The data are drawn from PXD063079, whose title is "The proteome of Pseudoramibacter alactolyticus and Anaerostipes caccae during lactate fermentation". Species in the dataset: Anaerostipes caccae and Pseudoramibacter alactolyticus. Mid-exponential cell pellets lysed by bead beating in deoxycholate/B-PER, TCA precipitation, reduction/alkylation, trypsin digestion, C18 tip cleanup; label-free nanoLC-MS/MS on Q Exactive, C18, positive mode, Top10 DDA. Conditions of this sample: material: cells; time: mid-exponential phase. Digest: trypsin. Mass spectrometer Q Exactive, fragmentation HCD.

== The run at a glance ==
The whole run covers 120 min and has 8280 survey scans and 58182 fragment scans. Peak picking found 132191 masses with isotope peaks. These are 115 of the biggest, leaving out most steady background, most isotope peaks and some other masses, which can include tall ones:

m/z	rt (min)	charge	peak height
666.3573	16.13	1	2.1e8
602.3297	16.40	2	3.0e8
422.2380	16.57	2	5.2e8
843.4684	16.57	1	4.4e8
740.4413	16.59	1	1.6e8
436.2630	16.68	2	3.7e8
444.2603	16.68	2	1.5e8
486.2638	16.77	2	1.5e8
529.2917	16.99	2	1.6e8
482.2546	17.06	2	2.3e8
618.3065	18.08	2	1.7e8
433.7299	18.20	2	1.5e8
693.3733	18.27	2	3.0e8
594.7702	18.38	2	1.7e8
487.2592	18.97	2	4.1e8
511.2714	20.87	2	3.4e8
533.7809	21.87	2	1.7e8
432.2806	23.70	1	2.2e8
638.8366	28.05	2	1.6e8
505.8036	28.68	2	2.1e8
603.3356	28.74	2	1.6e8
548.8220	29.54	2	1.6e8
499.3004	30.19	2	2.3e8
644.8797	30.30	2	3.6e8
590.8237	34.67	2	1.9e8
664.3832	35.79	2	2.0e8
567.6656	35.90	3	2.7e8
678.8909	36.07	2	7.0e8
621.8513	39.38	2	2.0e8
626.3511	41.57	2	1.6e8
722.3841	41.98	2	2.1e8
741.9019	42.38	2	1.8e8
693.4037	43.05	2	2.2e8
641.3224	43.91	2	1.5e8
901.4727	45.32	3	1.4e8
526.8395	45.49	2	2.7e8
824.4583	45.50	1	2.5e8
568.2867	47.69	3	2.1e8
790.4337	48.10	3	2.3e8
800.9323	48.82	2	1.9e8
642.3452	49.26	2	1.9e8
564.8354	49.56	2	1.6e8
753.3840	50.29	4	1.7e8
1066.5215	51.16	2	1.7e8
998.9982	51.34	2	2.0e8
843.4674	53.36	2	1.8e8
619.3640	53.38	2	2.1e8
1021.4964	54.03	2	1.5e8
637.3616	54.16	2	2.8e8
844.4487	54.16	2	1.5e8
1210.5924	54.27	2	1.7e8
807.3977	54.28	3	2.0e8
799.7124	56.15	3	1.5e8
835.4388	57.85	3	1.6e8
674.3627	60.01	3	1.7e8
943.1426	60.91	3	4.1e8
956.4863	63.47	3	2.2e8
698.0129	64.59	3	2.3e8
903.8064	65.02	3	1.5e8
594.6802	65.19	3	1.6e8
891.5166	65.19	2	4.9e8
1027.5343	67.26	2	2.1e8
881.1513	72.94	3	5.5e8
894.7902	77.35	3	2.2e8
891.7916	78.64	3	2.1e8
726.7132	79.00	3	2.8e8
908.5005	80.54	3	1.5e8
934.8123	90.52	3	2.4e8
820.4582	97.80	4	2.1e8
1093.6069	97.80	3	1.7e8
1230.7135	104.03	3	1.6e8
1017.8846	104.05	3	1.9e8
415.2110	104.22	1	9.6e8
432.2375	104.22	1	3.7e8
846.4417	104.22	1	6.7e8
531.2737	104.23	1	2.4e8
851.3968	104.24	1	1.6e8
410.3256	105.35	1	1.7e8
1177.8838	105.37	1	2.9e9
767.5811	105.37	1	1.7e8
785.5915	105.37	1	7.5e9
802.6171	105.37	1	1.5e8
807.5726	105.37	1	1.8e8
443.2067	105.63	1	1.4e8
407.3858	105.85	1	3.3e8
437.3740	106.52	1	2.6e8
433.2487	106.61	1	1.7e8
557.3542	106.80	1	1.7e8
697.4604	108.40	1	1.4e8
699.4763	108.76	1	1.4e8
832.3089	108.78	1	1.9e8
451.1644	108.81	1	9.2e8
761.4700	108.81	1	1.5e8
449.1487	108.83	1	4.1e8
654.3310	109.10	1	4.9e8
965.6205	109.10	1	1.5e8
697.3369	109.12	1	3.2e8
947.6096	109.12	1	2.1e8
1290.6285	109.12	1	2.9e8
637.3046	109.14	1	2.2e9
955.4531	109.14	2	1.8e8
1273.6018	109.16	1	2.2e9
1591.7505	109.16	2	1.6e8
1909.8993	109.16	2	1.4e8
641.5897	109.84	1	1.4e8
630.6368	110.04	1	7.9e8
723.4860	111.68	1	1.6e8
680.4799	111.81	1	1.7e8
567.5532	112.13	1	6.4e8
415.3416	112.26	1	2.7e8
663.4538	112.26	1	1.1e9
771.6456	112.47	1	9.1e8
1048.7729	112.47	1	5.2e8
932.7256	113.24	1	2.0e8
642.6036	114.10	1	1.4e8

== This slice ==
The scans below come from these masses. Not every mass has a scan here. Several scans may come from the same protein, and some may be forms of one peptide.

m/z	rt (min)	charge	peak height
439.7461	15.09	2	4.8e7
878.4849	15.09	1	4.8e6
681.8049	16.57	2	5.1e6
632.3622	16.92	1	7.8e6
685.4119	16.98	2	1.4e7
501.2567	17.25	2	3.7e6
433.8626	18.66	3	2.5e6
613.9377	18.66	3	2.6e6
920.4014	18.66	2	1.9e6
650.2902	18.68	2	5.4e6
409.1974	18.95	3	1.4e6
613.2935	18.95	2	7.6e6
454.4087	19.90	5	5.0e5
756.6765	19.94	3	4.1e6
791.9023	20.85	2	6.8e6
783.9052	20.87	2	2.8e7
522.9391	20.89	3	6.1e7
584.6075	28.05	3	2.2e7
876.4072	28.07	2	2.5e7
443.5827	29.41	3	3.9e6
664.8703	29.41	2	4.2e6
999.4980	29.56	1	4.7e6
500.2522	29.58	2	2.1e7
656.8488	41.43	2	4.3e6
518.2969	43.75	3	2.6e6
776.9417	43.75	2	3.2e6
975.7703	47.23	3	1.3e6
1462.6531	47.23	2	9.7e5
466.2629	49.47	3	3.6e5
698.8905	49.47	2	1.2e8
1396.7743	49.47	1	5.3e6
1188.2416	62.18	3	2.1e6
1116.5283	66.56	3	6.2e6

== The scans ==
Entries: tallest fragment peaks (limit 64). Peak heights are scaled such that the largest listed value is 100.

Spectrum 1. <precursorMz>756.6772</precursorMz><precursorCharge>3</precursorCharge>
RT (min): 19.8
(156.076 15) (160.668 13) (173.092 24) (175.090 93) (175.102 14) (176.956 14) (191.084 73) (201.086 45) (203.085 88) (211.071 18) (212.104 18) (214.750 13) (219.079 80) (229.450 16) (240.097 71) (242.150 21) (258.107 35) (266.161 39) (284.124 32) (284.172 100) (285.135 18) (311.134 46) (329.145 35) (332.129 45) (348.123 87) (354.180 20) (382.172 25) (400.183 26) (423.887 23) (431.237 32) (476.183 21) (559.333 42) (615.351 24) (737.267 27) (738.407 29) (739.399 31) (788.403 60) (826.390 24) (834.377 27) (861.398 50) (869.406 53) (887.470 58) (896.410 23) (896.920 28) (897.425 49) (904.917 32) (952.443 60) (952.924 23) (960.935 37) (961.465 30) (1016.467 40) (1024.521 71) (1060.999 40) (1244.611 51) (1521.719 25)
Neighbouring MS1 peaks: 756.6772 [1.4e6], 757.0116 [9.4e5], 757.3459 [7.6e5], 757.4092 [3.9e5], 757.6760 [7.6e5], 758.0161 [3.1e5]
Fragment matches: 284.172 = y2 | 431.237 = y3 | 559.333 = y4 | 788.403 = y6 | 887.470 = y7 | 1024.521 = y8 | 1244.611 = y10 | 1521.719 = y12 | 861.398 = y14++ | 896.920 = y15++ | 960.935 = y16++ | 1060.999 = y18++ | 219.079 = b2 | 348.123 = b3 | 476.183 = b4 | 266.161 = y2-H2O | 952.443 = y16-NH3++ | 1016.467 = y17-H2O++ | 284.124 = b3-CH4SO | 191.084 = a2 | 173.092 = internal AE-CO | 201.086 = internal AE | 240.097 = internal EQ-H2O | 258.107 = internal EQ | 285.135 = internal FH | 311.134 = internal AEQ-H2O | 329.145 = internal AEQ | 400.183 = internal AEQA | 897.425 = y15++ isotope
Possible peptides:
1. M(+15.99)AEQAAENYGYHVNDKFHK	0.99

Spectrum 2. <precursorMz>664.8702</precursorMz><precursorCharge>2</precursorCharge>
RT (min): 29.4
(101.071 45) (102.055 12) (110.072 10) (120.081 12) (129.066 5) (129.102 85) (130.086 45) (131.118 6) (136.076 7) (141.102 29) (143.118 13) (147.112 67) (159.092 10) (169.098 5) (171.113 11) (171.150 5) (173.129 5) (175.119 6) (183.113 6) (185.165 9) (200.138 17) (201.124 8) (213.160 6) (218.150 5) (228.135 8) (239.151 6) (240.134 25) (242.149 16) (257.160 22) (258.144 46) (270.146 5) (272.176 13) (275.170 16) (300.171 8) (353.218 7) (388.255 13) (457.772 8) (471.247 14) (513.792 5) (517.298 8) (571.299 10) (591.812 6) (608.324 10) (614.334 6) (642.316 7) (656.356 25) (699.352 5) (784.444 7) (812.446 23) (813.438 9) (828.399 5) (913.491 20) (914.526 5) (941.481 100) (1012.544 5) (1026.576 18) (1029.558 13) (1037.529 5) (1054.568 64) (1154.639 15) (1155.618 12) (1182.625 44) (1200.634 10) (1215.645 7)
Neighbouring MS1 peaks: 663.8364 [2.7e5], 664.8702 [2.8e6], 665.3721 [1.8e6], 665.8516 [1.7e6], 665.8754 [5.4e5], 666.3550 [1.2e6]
Fragment matches: 147.112 = y1 | 275.170 = y2 | 388.255 = y3 | 517.298 = y4 | 914.526 = y7 | 457.772 = y7++ | 1029.558 = y8 | 1215.645 = y9 | 608.324 = y9++ | 300.171 = b2 | 571.299 = b4 | 812.446 = b6 | 941.481 = b7 | 471.247 = b7++ | 1054.568 = b8 | 1182.625 = b9 | 591.812 = b9++ | 129.102 = y1-H2O | 130.086 = y1-NH3 | 257.160 = y2-H2O | 258.144 = y2-NH3 | 1012.544 = y8-NH3 | 1037.529 = b8-NH3 | 272.176 = a2 | 784.444 = a6 | 913.491 = a7 | 1026.576 = a8 | 656.356 = prec-NH3++ | 242.149 = internal LQ | 101.071 = imm. Q | 102.055 = imm. E | 159.092 = imm. W
Possible peptides:
1. LWDRLQELQK	0.99

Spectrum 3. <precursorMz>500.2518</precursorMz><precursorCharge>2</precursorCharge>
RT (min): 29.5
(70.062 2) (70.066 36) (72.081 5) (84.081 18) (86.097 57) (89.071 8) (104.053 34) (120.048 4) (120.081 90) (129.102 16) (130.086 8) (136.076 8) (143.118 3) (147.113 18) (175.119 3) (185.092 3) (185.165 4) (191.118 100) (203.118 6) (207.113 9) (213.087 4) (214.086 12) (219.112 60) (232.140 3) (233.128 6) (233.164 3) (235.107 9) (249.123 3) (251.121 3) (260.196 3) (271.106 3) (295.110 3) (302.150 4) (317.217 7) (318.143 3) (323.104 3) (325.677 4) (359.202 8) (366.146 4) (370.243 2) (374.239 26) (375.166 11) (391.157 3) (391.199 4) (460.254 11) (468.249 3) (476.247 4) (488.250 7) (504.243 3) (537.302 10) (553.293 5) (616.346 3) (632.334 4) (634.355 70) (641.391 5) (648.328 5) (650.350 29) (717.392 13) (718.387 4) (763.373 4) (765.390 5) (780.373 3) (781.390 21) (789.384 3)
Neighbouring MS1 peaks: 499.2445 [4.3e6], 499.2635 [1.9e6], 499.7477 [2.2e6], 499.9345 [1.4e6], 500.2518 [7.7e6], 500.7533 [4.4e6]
Fragment matches: 147.113 = y1 | 260.196 = y2 | 317.217 = y3 | 374.239 = y4 | 537.302 = y5 | 634.355 = y6 | 781.390 = y7 | 391.199 = y7++ | 219.112 = b2 | 366.146 = b3 | 129.102 = y1-H2O | 130.086 = y1-NH3 | 717.392 = y7-CH4SO | 359.202 = y7-CH4SO++ | 302.150 = b3-CH4SO | 191.118 = a2 | 468.249 = prec-CH4SO++ | 295.110 = internal FM(+15.99) | 318.143 = internal PYG | 375.166 = internal PYGG | 488.250 = internal PYGGI | 70.066 = imm. P | 84.081 = imm. K-NH3 | 86.097 = imm. L/I | 104.053 = imm. M | 120.081 = imm. F | 136.076 = imm. Y
Possible peptides:
1. AFM(+15.99)PYGGIK	0.99

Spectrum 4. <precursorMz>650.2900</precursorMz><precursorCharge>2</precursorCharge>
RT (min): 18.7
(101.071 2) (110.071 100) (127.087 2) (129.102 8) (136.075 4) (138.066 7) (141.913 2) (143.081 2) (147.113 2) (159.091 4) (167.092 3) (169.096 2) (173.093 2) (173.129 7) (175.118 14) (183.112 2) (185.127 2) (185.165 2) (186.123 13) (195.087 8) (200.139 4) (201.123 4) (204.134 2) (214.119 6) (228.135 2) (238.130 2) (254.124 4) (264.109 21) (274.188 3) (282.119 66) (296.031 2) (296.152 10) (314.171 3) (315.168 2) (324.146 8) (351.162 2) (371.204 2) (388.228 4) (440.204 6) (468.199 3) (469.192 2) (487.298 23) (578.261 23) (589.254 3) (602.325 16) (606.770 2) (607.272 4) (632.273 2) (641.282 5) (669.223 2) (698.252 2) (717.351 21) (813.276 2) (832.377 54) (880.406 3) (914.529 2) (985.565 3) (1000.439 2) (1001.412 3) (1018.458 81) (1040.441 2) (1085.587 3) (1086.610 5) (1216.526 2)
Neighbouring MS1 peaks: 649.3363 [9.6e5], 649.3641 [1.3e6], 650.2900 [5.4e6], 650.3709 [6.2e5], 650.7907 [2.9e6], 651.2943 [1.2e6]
Fragment matches: 175.118 = y1 | 274.188 = y2 | 388.228 = y3 | 487.298 = y4 | 602.325 = y5 | 717.351 = y6 | 832.377 = y7 | 1018.458 = y8 | 578.261 = y9++ | 606.770 = y10++ | 282.119 = b3 | 468.199 = b4 | 698.252 = b6 | 813.276 = b7 | 371.204 = y3-NH3 | 1000.439 = y8-H2O | 264.109 = b3-H2O | 254.124 = a3 | 440.204 = a4 | 641.282 = prec-H2O++ | 167.092 = internal GH-CO | 186.123 = internal VN-CO | 195.087 = internal GH | 214.119 = internal VN | 296.152 = internal HW-CO | 324.146 = internal HW | 110.071 = imm. H | 159.091 = imm. W
Possible peptides:
1. SGHWDDDVNVR	0.99

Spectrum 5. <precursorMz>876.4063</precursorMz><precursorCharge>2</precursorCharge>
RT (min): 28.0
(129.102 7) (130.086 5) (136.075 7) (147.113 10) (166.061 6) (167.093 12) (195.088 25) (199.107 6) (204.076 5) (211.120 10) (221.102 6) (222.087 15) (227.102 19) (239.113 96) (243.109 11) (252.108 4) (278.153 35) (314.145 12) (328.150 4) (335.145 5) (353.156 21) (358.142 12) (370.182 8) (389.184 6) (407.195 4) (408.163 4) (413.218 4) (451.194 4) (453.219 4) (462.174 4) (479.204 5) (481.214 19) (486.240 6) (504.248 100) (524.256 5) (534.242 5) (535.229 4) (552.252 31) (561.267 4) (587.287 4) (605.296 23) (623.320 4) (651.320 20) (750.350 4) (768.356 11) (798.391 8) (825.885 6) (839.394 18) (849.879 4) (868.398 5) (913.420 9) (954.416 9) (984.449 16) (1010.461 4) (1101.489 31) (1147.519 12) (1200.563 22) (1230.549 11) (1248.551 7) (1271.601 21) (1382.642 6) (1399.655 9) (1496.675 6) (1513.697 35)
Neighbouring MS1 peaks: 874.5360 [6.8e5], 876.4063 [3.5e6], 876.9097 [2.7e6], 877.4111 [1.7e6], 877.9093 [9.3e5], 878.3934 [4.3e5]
Fragment matches: 147.113 = y1 | 278.153 = y2 | 407.195 = y3 | 504.248 = y4 | 605.296 = y5 | 768.356 = y6 | 839.394 = y7 | 954.416 = y8 | 1101.489 = y9 | 1200.563 = y10 | 1271.601 = y11 | 1399.655 = y12 | 1513.697 = y13 | 825.885 = y14++ | 239.113 = b2 | 353.156 = b3 | 481.214 = b4 | 552.252 = b5 | 651.320 = b6 | 798.391 = b7 | 913.420 = b8 | 984.449 = b9 | 1147.519 = b10 | 1248.551 = b11 | 129.102 = y1-H2O | 130.086 = y1-NH3 | 389.184 = y3-H2O | 486.240 = y4-H2O | 587.287 = y5-H2O | 750.350 = y6-H2O | 1496.675 = y13-NH3 | 221.102 = b2-H2O | 335.145 = b3-H2O | 534.242 = b5-H2O | 535.229 = b5-NH3 | 1230.549 = b11-H2O | 211.120 = a2 | 453.219 = a4 | 524.256 = a5 | 199.107 = internal TP | 227.102 = internal PE | 243.109 = internal NQ | 252.108 = internal HN | 314.145 = internal NQA | 328.150 = internal TPE | 358.142 = internal PEM | 136.075 = imm. Y
Possible peptides:
1. THNQAVFDAYTPEMK	0.99

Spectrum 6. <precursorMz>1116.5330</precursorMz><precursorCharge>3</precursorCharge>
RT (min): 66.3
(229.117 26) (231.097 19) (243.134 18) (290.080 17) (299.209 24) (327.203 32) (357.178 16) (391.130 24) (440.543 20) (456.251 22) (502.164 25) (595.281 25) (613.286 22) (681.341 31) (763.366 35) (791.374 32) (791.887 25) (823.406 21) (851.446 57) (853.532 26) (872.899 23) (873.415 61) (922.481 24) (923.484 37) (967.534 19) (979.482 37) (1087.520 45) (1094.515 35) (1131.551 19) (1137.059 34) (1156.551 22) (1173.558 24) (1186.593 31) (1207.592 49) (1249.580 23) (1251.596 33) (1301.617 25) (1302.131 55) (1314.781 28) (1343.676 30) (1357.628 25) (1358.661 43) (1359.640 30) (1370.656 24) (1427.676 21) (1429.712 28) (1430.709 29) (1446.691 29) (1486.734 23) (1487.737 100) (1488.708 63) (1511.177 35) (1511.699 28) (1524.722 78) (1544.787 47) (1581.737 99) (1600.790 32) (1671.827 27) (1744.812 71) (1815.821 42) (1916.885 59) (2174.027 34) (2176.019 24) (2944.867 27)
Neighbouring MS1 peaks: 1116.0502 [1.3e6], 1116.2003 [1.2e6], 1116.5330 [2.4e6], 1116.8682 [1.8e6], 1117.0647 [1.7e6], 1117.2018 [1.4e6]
Fragment matches: 979.482 = y8 | 1094.515 = y9 | 1207.592 = y10 | 1370.656 = y11 | 1427.676 = y12 | 1524.722 = y13 | 1581.737 = y14 | 791.374 = y14++ | 1744.812 = y15 | 872.899 = y15++ | 1815.821 = y16 | 1916.885 = y17 | 2174.027 = y20 | 1087.520 = y20++ | 1137.059 = y21++ | 1186.593 = y22++ | 1301.617 = y24++ | 327.203 = b4 | 456.251 = b5 | 1173.558 = b11 | 1430.709 = b14 | 595.281 = y10-H2O++ | 1357.628 = y25-NH3++ | 299.209 = a4 | 229.117 = internal EV | 231.097 = internal ET | 243.134 = internal LE | 290.080 = internal EC(+57.02) | 391.130 = internal C(+57.02)ET
Possible peptides:
1. GGVLEC(+57.02)ETEVVSGLTAYGPGYIDESMKDLEK as its M+1 isotope	0.99

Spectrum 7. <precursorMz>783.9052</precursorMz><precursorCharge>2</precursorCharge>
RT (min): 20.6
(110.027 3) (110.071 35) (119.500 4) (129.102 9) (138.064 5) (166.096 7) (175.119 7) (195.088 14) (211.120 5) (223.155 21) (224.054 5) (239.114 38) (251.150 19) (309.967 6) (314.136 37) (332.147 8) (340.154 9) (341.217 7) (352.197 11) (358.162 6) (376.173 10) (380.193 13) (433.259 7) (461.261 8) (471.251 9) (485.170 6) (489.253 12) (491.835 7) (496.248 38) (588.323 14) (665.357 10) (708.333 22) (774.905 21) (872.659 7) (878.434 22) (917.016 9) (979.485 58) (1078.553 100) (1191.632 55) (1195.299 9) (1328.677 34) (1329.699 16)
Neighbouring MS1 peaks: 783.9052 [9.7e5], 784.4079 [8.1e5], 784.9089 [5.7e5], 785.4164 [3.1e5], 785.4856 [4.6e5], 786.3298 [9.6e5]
Fragment matches: 175.119 = y1 | 496.248 = y4 | 708.333 = y6 | 878.434 = y8 | 979.485 = y9 | 1078.553 = y10 | 1191.632 = y11 | 1328.677 = y12 | 239.114 = b2 | 376.173 = b3 | 489.253 = b4 | 588.323 = b5 | 358.162 = b3-H2O | 471.251 = b4-H2O | 211.120 = a2 | 461.261 = a4 | 774.905 = prec-H2O++ | 223.155 = internal HI-CO | 251.150 = internal HI | 314.136 = internal PDT | 352.197 = internal THI | 110.071 = imm. H
Possible peptides:
1. HTHIVTGLPDTYGR	0.99

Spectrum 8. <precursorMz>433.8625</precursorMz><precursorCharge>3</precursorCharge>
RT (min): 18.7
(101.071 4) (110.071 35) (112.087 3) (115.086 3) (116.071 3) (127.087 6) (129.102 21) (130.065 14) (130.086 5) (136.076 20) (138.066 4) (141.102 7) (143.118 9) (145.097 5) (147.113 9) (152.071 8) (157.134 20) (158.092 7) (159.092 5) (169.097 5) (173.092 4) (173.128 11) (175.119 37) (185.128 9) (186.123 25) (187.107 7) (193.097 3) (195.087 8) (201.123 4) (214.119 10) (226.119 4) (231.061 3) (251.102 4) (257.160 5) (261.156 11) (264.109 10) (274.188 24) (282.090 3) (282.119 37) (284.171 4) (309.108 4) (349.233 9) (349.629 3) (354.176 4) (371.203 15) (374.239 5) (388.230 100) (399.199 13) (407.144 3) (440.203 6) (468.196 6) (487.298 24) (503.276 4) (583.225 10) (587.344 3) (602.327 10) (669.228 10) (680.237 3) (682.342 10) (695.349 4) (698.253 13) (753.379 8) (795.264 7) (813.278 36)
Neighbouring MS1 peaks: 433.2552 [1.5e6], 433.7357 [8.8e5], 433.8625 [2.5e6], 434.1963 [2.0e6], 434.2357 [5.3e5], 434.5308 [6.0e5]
Same neutral mass as scan 4, in a different charge state and at about the same time. Shared peaks include that scan's b4, b6, b7, y1, y2, y3, y4 and y5.
Fragment matches: 175.119 = y1 | 274.188 = y2 | 388.230 = y3 | 487.298 = y4 | 602.327 = y5 | 282.119 = b3 | 468.196 = b4 | 583.225 = b5 | 698.253 = b6 | 349.629 = b6++ | 813.278 = b7 | 407.144 = b7++ | 158.092 = y1-NH3 | 257.160 = y2-NH3 | 371.203 = y3-NH3 | 264.109 = b3-H2O | 680.237 = b6-H2O | 795.264 = b7-H2O | 440.203 = a4 | 186.123 = internal VN-CO | 195.087 = internal GH | 214.119 = internal VN | 231.061 = internal DD | 110.071 = imm. H | 112.087 = imm. R-NH3 | 159.092 = imm. W
Possible peptides:
1. SGHWDDDVNVR	0.99

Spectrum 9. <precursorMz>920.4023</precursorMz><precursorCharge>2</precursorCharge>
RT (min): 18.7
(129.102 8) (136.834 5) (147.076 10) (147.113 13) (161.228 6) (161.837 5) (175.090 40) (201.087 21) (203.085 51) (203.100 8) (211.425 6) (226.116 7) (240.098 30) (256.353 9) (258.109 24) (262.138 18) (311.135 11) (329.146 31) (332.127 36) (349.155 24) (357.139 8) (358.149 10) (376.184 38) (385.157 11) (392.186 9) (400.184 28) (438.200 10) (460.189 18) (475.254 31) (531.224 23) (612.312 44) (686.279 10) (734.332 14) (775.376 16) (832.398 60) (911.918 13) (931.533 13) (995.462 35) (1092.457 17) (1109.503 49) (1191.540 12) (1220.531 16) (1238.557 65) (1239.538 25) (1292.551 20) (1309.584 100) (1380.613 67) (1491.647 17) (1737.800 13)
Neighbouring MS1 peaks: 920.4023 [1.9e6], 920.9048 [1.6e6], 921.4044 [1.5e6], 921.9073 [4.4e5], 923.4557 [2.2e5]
Fragment matches: 147.113 = y1 | 262.138 = y2 | 376.184 = y3 | 475.254 = y4 | 612.312 = y5 | 775.376 = y6 | 832.398 = y7 | 995.462 = y8 | 1109.503 = y9 | 1238.557 = y10 | 1309.584 = y11 | 1380.613 = y12 | 203.085 = b2 | 332.127 = b3 | 460.189 = b4 | 531.224 = b5 | 129.102 = y1-H2O | 1220.531 = y10-H2O | 1292.551 = y11-NH3 | 1491.647 = y13-NH3 | 175.090 = a2 | 201.087 = internal AE | 240.098 = internal EQ-H2O | 258.109 = internal EQ | 311.135 = internal AEQ-H2O | 329.146 = internal AEQ | 358.149 = internal GYH | 400.184 = internal AEQA
Possible peptides:
1. MAEQAAENYGYHVNDK	0.99

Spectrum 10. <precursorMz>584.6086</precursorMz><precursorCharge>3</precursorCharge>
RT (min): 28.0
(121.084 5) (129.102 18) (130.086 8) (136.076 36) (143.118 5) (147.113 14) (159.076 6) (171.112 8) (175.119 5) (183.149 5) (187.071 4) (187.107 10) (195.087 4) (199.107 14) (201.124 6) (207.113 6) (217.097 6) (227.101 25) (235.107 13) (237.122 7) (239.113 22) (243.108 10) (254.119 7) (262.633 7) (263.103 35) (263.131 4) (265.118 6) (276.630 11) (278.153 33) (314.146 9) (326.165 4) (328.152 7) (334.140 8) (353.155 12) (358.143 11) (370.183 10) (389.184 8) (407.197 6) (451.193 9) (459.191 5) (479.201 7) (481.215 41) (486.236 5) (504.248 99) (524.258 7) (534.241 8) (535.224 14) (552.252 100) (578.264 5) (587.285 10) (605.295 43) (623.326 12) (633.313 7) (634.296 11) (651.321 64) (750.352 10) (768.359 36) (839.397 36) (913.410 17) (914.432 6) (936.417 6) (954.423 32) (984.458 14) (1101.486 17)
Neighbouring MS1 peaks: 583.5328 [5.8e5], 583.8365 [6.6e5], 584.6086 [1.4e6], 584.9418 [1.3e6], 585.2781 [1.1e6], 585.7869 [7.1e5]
Same neutral mass as scan 5, in a different charge state and at about the same time. Shared peaks include that scan's y2, y3, y4, y5, y6, y7, y8 and y9.
Fragment matches: 147.113 = y1 | 278.153 = y2 | 407.197 = y3 | 504.248 = y4 | 605.295 = y5 | 768.359 = y6 | 839.397 = y7 | 954.423 = y8 | 1101.486 = y9 | 239.113 = b2 | 353.155 = b3 | 481.215 = b4 | 552.252 = b5 | 276.630 = b5++ | 651.321 = b6 | 326.165 = b6++ | 913.410 = b8 | 984.458 = b9 | 129.102 = y1-H2O | 130.086 = y1-NH3 | 389.184 = y3-H2O | 486.236 = y4-H2O | 587.285 = y5-H2O | 750.352 = y6-H2O | 936.417 = y8-H2O | 534.241 = b5-H2O | 535.224 = b5-NH3 | 633.313 = b6-H2O | 634.296 = b6-NH3 | 524.258 = a5 | 623.326 = a6 | 143.118 = internal AV-CO | 159.076 = internal DA-CO | 171.112 = internal AV | 187.071 = internal DA | 199.107 = internal TP | 207.113 = internal AY-CO | 227.101 = internal PE | 235.107 = internal AY | 237.122 = internal YT-CO | 243.108 = internal NQ | 263.103 = internal FD | 265.118 = internal YT | 314.146 = internal NQA | 328.152 = internal TPE | 334.140 = internal FDA | 358.143 = internal PEM | 459.191 = internal TPEM | 136.076 = imm. Y
Possible peptides:
1. THNQAVFDAYTPEMK	0.99

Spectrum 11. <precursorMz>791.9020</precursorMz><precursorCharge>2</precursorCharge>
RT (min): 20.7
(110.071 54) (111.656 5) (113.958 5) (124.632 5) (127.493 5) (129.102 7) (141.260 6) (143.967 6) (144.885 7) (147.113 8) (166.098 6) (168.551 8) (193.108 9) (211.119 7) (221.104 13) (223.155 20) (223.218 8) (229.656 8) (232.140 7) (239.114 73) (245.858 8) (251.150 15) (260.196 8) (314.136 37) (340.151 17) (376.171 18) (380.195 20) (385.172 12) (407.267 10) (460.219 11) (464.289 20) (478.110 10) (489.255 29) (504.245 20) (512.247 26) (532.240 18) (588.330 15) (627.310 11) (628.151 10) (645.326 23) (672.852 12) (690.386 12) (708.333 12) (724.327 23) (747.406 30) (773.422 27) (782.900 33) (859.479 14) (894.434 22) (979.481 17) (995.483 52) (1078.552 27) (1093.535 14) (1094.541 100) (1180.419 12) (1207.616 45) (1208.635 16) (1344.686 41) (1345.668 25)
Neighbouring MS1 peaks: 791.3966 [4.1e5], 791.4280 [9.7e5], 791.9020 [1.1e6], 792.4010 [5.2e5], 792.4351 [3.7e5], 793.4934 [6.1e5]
Fragment matches: no ion series assigned
Possible peptides: no confident match

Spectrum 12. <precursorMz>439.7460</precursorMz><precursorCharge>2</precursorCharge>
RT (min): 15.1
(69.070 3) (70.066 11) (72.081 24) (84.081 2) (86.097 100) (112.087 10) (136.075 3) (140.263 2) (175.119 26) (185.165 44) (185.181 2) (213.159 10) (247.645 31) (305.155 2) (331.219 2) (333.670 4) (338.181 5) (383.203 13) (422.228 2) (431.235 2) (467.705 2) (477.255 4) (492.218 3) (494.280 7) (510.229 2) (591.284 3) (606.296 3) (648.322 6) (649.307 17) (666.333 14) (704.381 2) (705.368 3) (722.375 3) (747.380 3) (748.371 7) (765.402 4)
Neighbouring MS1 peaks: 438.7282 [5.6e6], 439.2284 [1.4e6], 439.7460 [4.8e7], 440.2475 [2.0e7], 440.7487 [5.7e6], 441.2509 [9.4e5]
Fragment matches: 175.119 = y1 | 331.219 = y2 | 494.280 = y3 | 305.155 = y4++ | 666.333 = y5 | 333.670 = y5++ | 765.402 = y6 | 383.203 = y6++ | 213.159 = b2 | 704.381 = b6 | 477.255 = y3-NH3 | 648.322 = y5-H2O | 649.307 = y5-NH3 | 747.380 = y6-H2O | 748.371 = y6-NH3 | 185.165 = a2 | 431.235 = prec-NH3++ | 492.218 = internal GDYR | 72.081 = imm. V | 86.097 = imm. L/I | 112.087 = imm. R-NH3 | 136.075 = imm. Y
Possible peptides:
1. IVGDYRR	0.90

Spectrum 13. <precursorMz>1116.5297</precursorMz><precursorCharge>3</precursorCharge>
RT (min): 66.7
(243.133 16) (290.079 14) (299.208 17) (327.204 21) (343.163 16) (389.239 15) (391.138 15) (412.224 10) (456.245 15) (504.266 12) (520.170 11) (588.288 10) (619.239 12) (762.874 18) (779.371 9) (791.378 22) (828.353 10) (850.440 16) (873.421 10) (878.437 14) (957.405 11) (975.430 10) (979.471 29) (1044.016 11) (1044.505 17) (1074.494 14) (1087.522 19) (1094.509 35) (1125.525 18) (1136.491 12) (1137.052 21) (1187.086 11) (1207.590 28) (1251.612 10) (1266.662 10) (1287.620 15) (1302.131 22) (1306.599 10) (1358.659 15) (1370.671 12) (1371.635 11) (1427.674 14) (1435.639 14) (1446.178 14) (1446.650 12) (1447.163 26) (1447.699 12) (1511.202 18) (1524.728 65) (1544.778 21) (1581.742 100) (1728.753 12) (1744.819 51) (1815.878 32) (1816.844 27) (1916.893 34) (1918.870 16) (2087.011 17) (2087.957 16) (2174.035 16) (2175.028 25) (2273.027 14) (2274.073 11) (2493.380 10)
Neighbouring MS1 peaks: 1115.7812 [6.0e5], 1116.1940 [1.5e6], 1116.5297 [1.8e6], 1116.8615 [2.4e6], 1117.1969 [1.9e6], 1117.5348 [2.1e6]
Fragment matches: 389.239 = y3 | 504.266 = y4 | 850.440 = y7 | 979.471 = y8 | 1094.509 = y9 | 1207.590 = y10 | 1370.671 = y11 | 1427.674 = y12 | 1524.728 = y13 | 762.874 = y13++ | 1581.742 = y14 | 791.378 = y14++ | 1744.819 = y15 | 1815.878 = y16 | 1916.893 = y17 | 2087.011 = y19 | 1044.016 = y19++ | 2174.035 = y20 | 1087.522 = y20++ | 1137.052 = y21++ | 1446.178 = y26++ | 327.204 = b4 | 456.245 = b5 | 1074.494 = b10 | 828.353 = b8-H2O | 957.405 = b9-H2O | 299.208 = a4 | 243.133 = internal LE | 290.079 = internal EC(+57.02) | 520.170 = internal EC(+57.02)ET | 2175.028 = y20 isotope
Possible peptides:
1. GGVLEC(+57.02)ETEVVSGLTAYGPGYIDESMKDLEK as its M+1 isotope	0.99

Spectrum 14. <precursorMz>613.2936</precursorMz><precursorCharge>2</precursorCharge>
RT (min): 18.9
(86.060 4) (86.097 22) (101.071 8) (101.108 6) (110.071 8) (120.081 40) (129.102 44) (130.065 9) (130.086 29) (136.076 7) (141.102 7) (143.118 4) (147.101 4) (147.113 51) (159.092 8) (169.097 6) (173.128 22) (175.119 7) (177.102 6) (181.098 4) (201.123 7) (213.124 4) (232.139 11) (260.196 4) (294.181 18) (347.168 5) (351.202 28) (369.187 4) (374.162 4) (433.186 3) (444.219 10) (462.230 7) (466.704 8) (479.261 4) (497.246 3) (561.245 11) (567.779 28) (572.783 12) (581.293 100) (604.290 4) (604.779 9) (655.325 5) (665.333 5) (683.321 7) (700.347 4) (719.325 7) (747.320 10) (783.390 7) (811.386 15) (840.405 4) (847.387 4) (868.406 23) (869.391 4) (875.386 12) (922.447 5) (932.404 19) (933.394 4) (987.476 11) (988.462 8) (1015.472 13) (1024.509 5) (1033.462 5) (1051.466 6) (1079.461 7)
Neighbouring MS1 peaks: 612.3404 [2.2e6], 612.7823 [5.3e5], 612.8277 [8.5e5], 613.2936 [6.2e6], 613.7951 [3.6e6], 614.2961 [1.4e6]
Fragment matches: 147.113 = y1 | 294.181 = y2 | 351.202 = y3 | 479.261 = y4 | 665.333 = y5 | 922.447 = y7 | 433.186 = b3 | 561.245 = b4 | 747.320 = b5 | 374.162 = b5++ | 875.386 = b6 | 932.404 = b7 | 466.704 = b7++ | 1079.461 = b8 | 129.102 = y1-H2O | 130.086 = y1-NH3 | 462.230 = y4-NH3 | 369.187 = b3-CH4SO | 497.246 = b4-CH4SO | 683.321 = b5-CH4SO | 811.386 = b6-CH4SO | 868.406 = b7-CH4SO | 1015.472 = b8-CH4SO | 719.325 = a5 | 847.387 = a6 | 581.293 = prec-CH4SO++ | 604.290 = prec-H2O++ | 604.779 = prec-NH3++ | 101.071 = imm. Q | 101.108 = imm. K | 120.081 = imm. F | 159.092 = imm. W
Possible peptides:
1. M(+15.99)REQWQGFK	0.99

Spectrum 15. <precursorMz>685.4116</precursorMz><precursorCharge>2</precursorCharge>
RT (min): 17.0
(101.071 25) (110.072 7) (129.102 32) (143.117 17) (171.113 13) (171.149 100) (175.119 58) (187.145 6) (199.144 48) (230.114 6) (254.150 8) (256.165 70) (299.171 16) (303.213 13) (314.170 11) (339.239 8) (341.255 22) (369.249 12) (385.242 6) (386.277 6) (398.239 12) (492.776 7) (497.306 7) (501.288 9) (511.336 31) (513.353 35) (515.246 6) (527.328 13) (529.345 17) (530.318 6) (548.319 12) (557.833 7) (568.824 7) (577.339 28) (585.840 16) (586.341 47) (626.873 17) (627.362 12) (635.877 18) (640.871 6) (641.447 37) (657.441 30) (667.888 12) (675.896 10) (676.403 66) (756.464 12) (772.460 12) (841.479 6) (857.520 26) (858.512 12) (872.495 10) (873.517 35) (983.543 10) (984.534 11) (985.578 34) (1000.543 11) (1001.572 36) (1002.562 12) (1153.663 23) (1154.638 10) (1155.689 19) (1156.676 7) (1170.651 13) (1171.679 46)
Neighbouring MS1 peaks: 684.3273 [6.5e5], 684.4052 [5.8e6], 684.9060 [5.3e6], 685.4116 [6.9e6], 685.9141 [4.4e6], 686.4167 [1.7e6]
Fragment matches: 175.119 = y1 | 303.213 = y2 | 529.345 = y4 | 657.441 = y5 | 772.460 = y6 | 873.517 = y7 | 1001.572 = y8 | 501.288 = y8++ | 557.833 = y9++ | 1171.679 = y10 | 586.341 = y10++ | 635.877 = y11++ | 199.144 = b2 | 256.165 = b3 | 369.249 = b4 | 497.306 = b5 | 841.479 = b8 | 511.336 = y4-H2O | 492.776 = y8-NH3++ | 1153.663 = y10-H2O | 1154.638 = y10-NH3 | 577.339 = y10-H2O++ | 626.873 = y11-H2O++ | 627.362 = y11-NH3++ | 171.149 = a2 | 341.255 = a4 | 676.403 = prec-H2O++ | 143.117 = internal GL-CO | 171.113 = internal GL | 230.114 = internal QT | 299.171 = internal GLQ | 398.239 = internal VGLQ | 101.071 = imm. Q
Possible peptides:
1. VVGLQTDKP(+15.99)LKR	0.70

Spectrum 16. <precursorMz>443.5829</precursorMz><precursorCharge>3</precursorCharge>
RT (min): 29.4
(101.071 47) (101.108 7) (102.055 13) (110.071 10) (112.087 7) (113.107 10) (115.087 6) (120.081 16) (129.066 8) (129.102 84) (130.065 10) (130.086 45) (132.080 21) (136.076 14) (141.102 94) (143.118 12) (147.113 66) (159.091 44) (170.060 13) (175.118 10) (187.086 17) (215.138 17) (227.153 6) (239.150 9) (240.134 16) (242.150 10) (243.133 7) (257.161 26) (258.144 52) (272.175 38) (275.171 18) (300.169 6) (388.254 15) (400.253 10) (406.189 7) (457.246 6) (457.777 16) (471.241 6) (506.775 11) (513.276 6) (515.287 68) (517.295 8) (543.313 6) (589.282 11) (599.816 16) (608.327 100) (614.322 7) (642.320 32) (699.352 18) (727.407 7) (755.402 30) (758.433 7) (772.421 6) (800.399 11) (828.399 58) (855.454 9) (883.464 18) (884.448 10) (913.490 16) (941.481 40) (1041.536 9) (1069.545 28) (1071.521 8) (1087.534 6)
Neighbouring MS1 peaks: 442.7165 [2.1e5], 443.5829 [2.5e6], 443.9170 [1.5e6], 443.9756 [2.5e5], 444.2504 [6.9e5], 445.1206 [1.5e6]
The same neutral mass as scan 2, in a different charge state and at about the same time. Recurring here: that scan's b7, b7++, y1, y2, y3, y4, y7++ and y9++.
Fragment matches: 147.113 = y1 | 275.171 = y2 | 388.254 = y3 | 517.295 = y4 | 758.433 = y6 | 457.777 = y7++ | 515.287 = y8++ | 608.327 = y9++ | 300.169 = b2 | 941.481 = b7 | 471.241 = b7++ | 129.102 = y1-H2O | 130.086 = y1-NH3 | 257.161 = y2-H2O | 258.144 = y2-NH3 | 506.775 = y8-NH3++ | 599.816 = y9-NH3++ | 272.175 = a2 | 913.490 = a7 | 215.138 = internal EL-CO | 242.150 = internal LQ | 243.133 = internal EL | 513.276 = internal DRLQ | 101.071 = imm. Q | 101.108 = imm. K | 102.055 = imm. E | 112.087 = imm. R-NH3 | 159.091 = imm. W
Possible peptides:
1. LWDRLQELQK	0.99

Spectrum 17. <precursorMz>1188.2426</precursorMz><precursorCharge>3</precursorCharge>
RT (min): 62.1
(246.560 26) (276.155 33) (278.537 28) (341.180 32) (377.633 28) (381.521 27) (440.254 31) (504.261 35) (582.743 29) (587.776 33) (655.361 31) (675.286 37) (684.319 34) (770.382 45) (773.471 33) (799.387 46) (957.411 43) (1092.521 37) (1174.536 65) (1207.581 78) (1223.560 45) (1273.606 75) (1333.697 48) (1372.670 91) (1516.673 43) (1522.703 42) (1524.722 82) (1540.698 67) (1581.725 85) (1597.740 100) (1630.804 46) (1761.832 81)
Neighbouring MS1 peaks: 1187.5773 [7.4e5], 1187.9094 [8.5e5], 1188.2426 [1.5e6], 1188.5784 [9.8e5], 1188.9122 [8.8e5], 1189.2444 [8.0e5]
Fragment matches: 276.155 = y2 | 504.261 = y4 | 1207.581 = y10 | 1540.698 = y13 | 1597.740 = y14 | 1174.536 = b11 | 587.776 = b11++ | 1273.606 = b12 | 1372.670 = b13 | 1522.703 = y13-H2O
Possible peptides:
1. AKGGVLEC(+57.02)ETEVVSGLTAYGP(+15.99)GYIDESMKDLEK as its M+1 isotope	0.80
2. AKGGVLEC(+57.02)ETEVVSGLTAYGPGYIDESM(+15.99)KDLEK as its M+1 isotope	0.10
Localization is not certain.

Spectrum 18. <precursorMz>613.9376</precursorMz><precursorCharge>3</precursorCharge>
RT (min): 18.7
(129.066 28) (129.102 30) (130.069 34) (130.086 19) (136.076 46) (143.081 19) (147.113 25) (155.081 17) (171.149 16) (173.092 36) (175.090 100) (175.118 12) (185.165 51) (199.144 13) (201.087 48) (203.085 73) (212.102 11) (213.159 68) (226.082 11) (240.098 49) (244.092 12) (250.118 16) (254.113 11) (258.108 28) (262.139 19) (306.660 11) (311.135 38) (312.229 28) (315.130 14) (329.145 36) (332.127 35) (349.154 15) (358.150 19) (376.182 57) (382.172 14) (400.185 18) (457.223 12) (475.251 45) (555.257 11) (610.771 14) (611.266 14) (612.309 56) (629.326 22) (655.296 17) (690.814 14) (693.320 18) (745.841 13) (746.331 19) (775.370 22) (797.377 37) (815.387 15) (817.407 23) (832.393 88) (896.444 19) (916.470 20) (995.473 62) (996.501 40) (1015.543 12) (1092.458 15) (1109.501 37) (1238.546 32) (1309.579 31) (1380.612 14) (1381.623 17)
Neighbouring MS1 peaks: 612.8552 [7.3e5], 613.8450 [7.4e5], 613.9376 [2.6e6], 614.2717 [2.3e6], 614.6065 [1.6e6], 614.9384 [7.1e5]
The same neutral mass as scan 9, at another charge and at about the same time. Shared peaks include that scan's y4, y5, y6, y7, y9, y10, y11 and y12.
Fragment matches: 147.113 = y1 | 262.139 = y2 | 376.182 = y3 | 475.251 = y4 | 612.309 = y5 | 306.660 = y5++ | 775.370 = y6 | 832.393 = y7 | 1109.501 = y9 | 555.257 = y9++ | 1238.546 = y10 | 1309.579 = y11 | 655.296 = y11++ | 1380.612 = y12 | 690.814 = y12++ | 203.085 = b2 | 332.127 = b3 | 129.102 = y1-H2O | 130.086 = y1-NH3 | 610.771 = y10-H2O++ | 611.266 = y10-NH3++ | 745.841 = y13-H2O++ | 746.331 = y13-NH3++ | 175.090 = a2 | 143.081 = internal AA | 173.092 = internal AE-CO | 201.087 = internal AE | 226.082 = internal EN-H2O | 240.098 = internal EQ-H2O | 244.092 = internal EN | 258.108 = internal EQ | 311.135 = internal AEQ-H2O | 315.130 = internal AEN | 329.145 = internal AEQ | 358.150 = internal GYH | 400.185 = internal AEQA | 457.223 = internal GYHV | 136.076 = imm. Y | 1381.623 = y12 isotope
Possible peptides:
1. MAEQAAENYGYHVNDK	0.99

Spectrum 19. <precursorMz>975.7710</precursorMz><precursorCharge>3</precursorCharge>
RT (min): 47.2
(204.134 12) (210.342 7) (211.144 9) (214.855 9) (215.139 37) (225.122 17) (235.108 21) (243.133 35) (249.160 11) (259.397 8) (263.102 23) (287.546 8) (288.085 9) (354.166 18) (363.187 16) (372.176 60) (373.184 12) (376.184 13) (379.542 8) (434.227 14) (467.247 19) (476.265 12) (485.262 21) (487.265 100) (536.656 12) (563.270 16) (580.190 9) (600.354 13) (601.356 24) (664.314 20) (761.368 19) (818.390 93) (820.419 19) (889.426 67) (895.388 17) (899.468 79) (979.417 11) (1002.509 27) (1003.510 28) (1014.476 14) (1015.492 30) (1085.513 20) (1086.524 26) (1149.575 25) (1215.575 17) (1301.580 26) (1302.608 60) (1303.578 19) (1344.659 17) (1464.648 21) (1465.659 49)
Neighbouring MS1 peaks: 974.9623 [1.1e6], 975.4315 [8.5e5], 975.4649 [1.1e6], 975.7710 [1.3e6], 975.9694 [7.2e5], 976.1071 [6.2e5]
Fragment matches: 363.187 = y3 | 434.227 = y4 | 563.270 = y5 | 664.314 = y6 | 761.368 = y7 | 818.390 = y8 | 889.426 = y9 | 1002.509 = y10 | 1149.575 = y11 | 263.102 = b2 | 376.184 = b3 | 895.388 = b7 | 979.417 = b8-NH3 | 235.108 = a2 | 1003.510 = y10 isotope
Possible peptides:
1. DFIQNNYTQYDGDEAFLAGPTEATDK as its M+2 isotope	0.85

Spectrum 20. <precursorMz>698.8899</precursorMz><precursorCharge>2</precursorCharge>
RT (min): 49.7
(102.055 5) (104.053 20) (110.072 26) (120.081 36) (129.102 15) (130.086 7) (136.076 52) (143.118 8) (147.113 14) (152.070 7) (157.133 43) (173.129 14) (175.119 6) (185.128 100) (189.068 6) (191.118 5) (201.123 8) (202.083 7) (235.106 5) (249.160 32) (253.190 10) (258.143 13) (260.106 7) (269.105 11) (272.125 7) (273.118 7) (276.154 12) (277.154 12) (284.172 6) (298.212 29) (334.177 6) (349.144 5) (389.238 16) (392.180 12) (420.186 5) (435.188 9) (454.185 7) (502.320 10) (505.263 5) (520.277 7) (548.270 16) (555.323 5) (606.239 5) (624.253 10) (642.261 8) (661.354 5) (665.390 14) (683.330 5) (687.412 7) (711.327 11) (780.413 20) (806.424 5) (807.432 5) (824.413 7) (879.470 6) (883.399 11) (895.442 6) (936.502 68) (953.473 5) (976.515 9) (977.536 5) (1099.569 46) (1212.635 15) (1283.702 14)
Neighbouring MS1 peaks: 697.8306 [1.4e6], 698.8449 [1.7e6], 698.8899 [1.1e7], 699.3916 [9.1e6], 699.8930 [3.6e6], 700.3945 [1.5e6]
Fragment matches: 147.113 = y1 | 276.154 = y2 | 389.238 = y3 | 502.320 = y4 | 665.390 = y5 | 780.413 = y6 | 879.470 = y7 | 936.502 = y8 | 1099.569 = y9 | 1212.635 = y10 | 1283.702 = y11 | 185.128 = b2 | 298.212 = b3 | 895.442 = b8 | 129.102 = y1-H2O | 130.086 = y1-NH3 | 258.143 = y2-H2O | 157.133 = a2 | 249.160 = internal LY-CO | 272.125 = internal GVD | 277.154 = internal LY | 334.177 = internal LYG | 392.180 = internal DYL | 435.188 = internal YGVD | 505.263 = internal DYLI | 102.055 = imm. E | 136.076 = imm. Y
Possible peptides:
1. IALYGVDYLIEK	0.99

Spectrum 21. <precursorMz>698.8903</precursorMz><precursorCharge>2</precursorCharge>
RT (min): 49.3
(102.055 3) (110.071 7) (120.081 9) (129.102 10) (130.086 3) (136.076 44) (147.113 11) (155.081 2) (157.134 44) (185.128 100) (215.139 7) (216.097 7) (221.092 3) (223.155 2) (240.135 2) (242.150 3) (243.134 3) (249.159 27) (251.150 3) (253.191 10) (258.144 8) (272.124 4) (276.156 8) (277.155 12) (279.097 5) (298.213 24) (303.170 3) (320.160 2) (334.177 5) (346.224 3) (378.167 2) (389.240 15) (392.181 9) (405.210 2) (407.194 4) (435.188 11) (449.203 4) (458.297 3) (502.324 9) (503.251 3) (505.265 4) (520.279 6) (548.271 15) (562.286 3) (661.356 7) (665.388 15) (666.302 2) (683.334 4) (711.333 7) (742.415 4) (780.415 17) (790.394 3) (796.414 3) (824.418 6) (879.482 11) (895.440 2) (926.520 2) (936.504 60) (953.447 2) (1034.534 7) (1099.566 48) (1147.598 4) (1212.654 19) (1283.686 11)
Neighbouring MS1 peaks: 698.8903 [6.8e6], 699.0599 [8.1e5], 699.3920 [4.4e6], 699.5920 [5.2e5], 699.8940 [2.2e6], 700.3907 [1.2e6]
Same precursor as scan 20 and at about the same time. Shared peaks include scan 20's y4, y5, y6, y7, y8, y9, y10 and y11.
Fragment matches: 147.113 = y1 | 276.156 = y2 | 389.240 = y3 | 502.324 = y4 | 665.388 = y5 | 780.415 = y6 | 879.482 = y7 | 936.504 = y8 | 1099.566 = y9 | 1212.654 = y10 | 1283.686 = y11 | 185.128 = b2 | 298.213 = b3 | 129.102 = y1-H2O | 130.086 = y1-NH3 | 258.144 = y2-H2O | 157.134 = a2 | 215.139 = internal IE-CO | 221.092 = internal YG | 243.134 = internal IE | 249.159 = internal LY-CO | 272.124 = internal GVD | 277.155 = internal LY | 279.097 = internal DY | 320.160 = internal YGV | 334.177 = internal LYG | 378.167 = internal VDY | 392.181 = internal DYL | 405.210 = internal ALYG | 435.188 = internal YGVD | 505.265 = internal DYLI | 102.055 = imm. E | 136.076 = imm. Y
Possible peptides:
1. IALYGVDYLIEK	0.99

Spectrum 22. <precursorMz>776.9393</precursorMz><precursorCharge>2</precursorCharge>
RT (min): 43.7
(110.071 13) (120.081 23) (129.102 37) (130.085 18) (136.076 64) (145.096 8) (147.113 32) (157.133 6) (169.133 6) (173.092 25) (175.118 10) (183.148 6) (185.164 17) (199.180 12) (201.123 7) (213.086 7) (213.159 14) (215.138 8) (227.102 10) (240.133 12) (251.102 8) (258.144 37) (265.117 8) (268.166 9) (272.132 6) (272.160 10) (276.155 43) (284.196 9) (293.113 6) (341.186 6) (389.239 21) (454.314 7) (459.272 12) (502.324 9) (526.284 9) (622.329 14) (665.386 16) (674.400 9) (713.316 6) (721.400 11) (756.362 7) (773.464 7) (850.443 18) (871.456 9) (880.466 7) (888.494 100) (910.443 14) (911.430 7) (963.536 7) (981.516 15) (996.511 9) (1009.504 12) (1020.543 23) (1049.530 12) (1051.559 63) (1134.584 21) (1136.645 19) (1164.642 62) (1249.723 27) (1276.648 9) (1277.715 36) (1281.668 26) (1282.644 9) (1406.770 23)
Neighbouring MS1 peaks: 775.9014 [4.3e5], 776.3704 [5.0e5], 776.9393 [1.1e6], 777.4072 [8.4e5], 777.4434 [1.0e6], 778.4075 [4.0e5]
Against scan 21, this peptide measures about 156.10 Da heavier. Recurring here: scan 21's y1, y2, y3, y4 and y5. Shifted by that mass: scan 21's b3 to 454.314 (b4 here).
Fragment matches: 147.113 = y1 | 276.155 = y2 | 389.239 = y3 | 502.324 = y4 | 665.386 = y5 | 454.314 = b4 | 674.400 = b6 | 773.464 = b7 | 888.494 = b8 | 1051.559 = b9 | 526.284 = b9++ | 1164.642 = b10 | 1277.715 = b11 | 1406.770 = b12 | 129.102 = y1-H2O | 130.085 = y1-NH3 | 258.144 = y2-H2O | 1136.645 = a10 | 1249.723 = a11 | 136.076 = imm. Y
Possible peptides:
1. RIALYGVDYLIEK	0.99

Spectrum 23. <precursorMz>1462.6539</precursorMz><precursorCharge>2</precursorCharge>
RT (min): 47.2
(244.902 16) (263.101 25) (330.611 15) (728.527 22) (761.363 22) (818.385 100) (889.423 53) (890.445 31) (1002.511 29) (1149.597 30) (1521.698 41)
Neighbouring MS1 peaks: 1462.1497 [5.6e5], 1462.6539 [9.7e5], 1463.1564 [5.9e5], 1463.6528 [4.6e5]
Fragment matches: 761.363 = y7 | 818.385 = y8 | 889.423 = y9 | 1002.511 = y10 | 1521.698 = y15 | 263.101 = b2
Possible peptides:
1. DFIQNNYTQYDGDEAFLAGPTEATDK as its M+1 isotope	0.85

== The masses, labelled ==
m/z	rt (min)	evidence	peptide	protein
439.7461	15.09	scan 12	IVGDYRR	pflB
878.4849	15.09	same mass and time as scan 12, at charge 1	IVGDYRR	pflB
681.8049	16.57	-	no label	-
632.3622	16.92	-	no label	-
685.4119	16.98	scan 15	VVGLQTDKP(+15.99)LKR (uncertain)	pflB, if the peptide is right
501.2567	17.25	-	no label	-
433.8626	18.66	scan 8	SGHWDDDVNVR	pflB
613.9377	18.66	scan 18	MAEQAAENYGYHVNDK	pflB
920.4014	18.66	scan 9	MAEQAAENYGYHVNDK	pflB
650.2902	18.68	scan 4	SGHWDDDVNVR	pflB
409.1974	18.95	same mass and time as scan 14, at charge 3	M(+15.99)REQWQGFK	pflB
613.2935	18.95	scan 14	M(+15.99)REQWQGFK	pflB
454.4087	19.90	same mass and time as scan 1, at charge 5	M(+15.99)AEQAAENYGYHVNDKFHK	pflB
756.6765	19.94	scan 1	M(+15.99)AEQAAENYGYHVNDKFHK	pflB
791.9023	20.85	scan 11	no label	-
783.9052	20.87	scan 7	HTHIVTGLPDTYGR	pflB
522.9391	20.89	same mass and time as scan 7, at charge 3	HTHIVTGLPDTYGR	pflB
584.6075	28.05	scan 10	THNQAVFDAYTPEMK	pflB
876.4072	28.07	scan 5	THNQAVFDAYTPEMK	pflB
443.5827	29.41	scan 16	LWDRLQELQK	pflB
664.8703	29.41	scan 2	LWDRLQELQK	pflB
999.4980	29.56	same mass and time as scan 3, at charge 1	AFM(+15.99)PYGGIK	pflB
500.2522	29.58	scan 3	AFM(+15.99)PYGGIK	pflB
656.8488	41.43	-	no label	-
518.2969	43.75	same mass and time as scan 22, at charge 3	RIALYGVDYLIEK	pflB
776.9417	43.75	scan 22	RIALYGVDYLIEK	pflB
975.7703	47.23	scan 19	DFIQNNYTQYDGDEAFLAGPTEATDK as its M+2 isotope	pflB
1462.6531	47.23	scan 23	DFIQNNYTQYDGDEAFLAGPTEATDK as its M+1 isotope	pflB
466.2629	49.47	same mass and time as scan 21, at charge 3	IALYGVDYLIEK	pflB
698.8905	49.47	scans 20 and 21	IALYGVDYLIEK	pflB
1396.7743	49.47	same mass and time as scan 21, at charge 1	IALYGVDYLIEK	pflB
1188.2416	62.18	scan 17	AKGGVLEC(+57.02)ETEVVSGLTAYGP(+15.99)GYIDESMKDLEK as its M+1 isotope (site uncertain)	pflB
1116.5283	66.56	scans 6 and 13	GGVLEC(+57.02)ETEVVSGLTAYGPGYIDESMKDLEK as its M+1 isotope	pflB

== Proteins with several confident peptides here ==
- Scans 1, 2, 3, 4, 5, 6, 7, 8, 9, 10, 12, 13, 14, 16, 17, 18, 19, 20, 21, 22 and 23: 14 peptides of Formate acetyltransferase (pflB, E6MHQ6). These scans cover residues 1-56, 60-92, 105-132, 140-154, 158-171 and 174-192 of its 748 residues. Scan 15 may belong here too.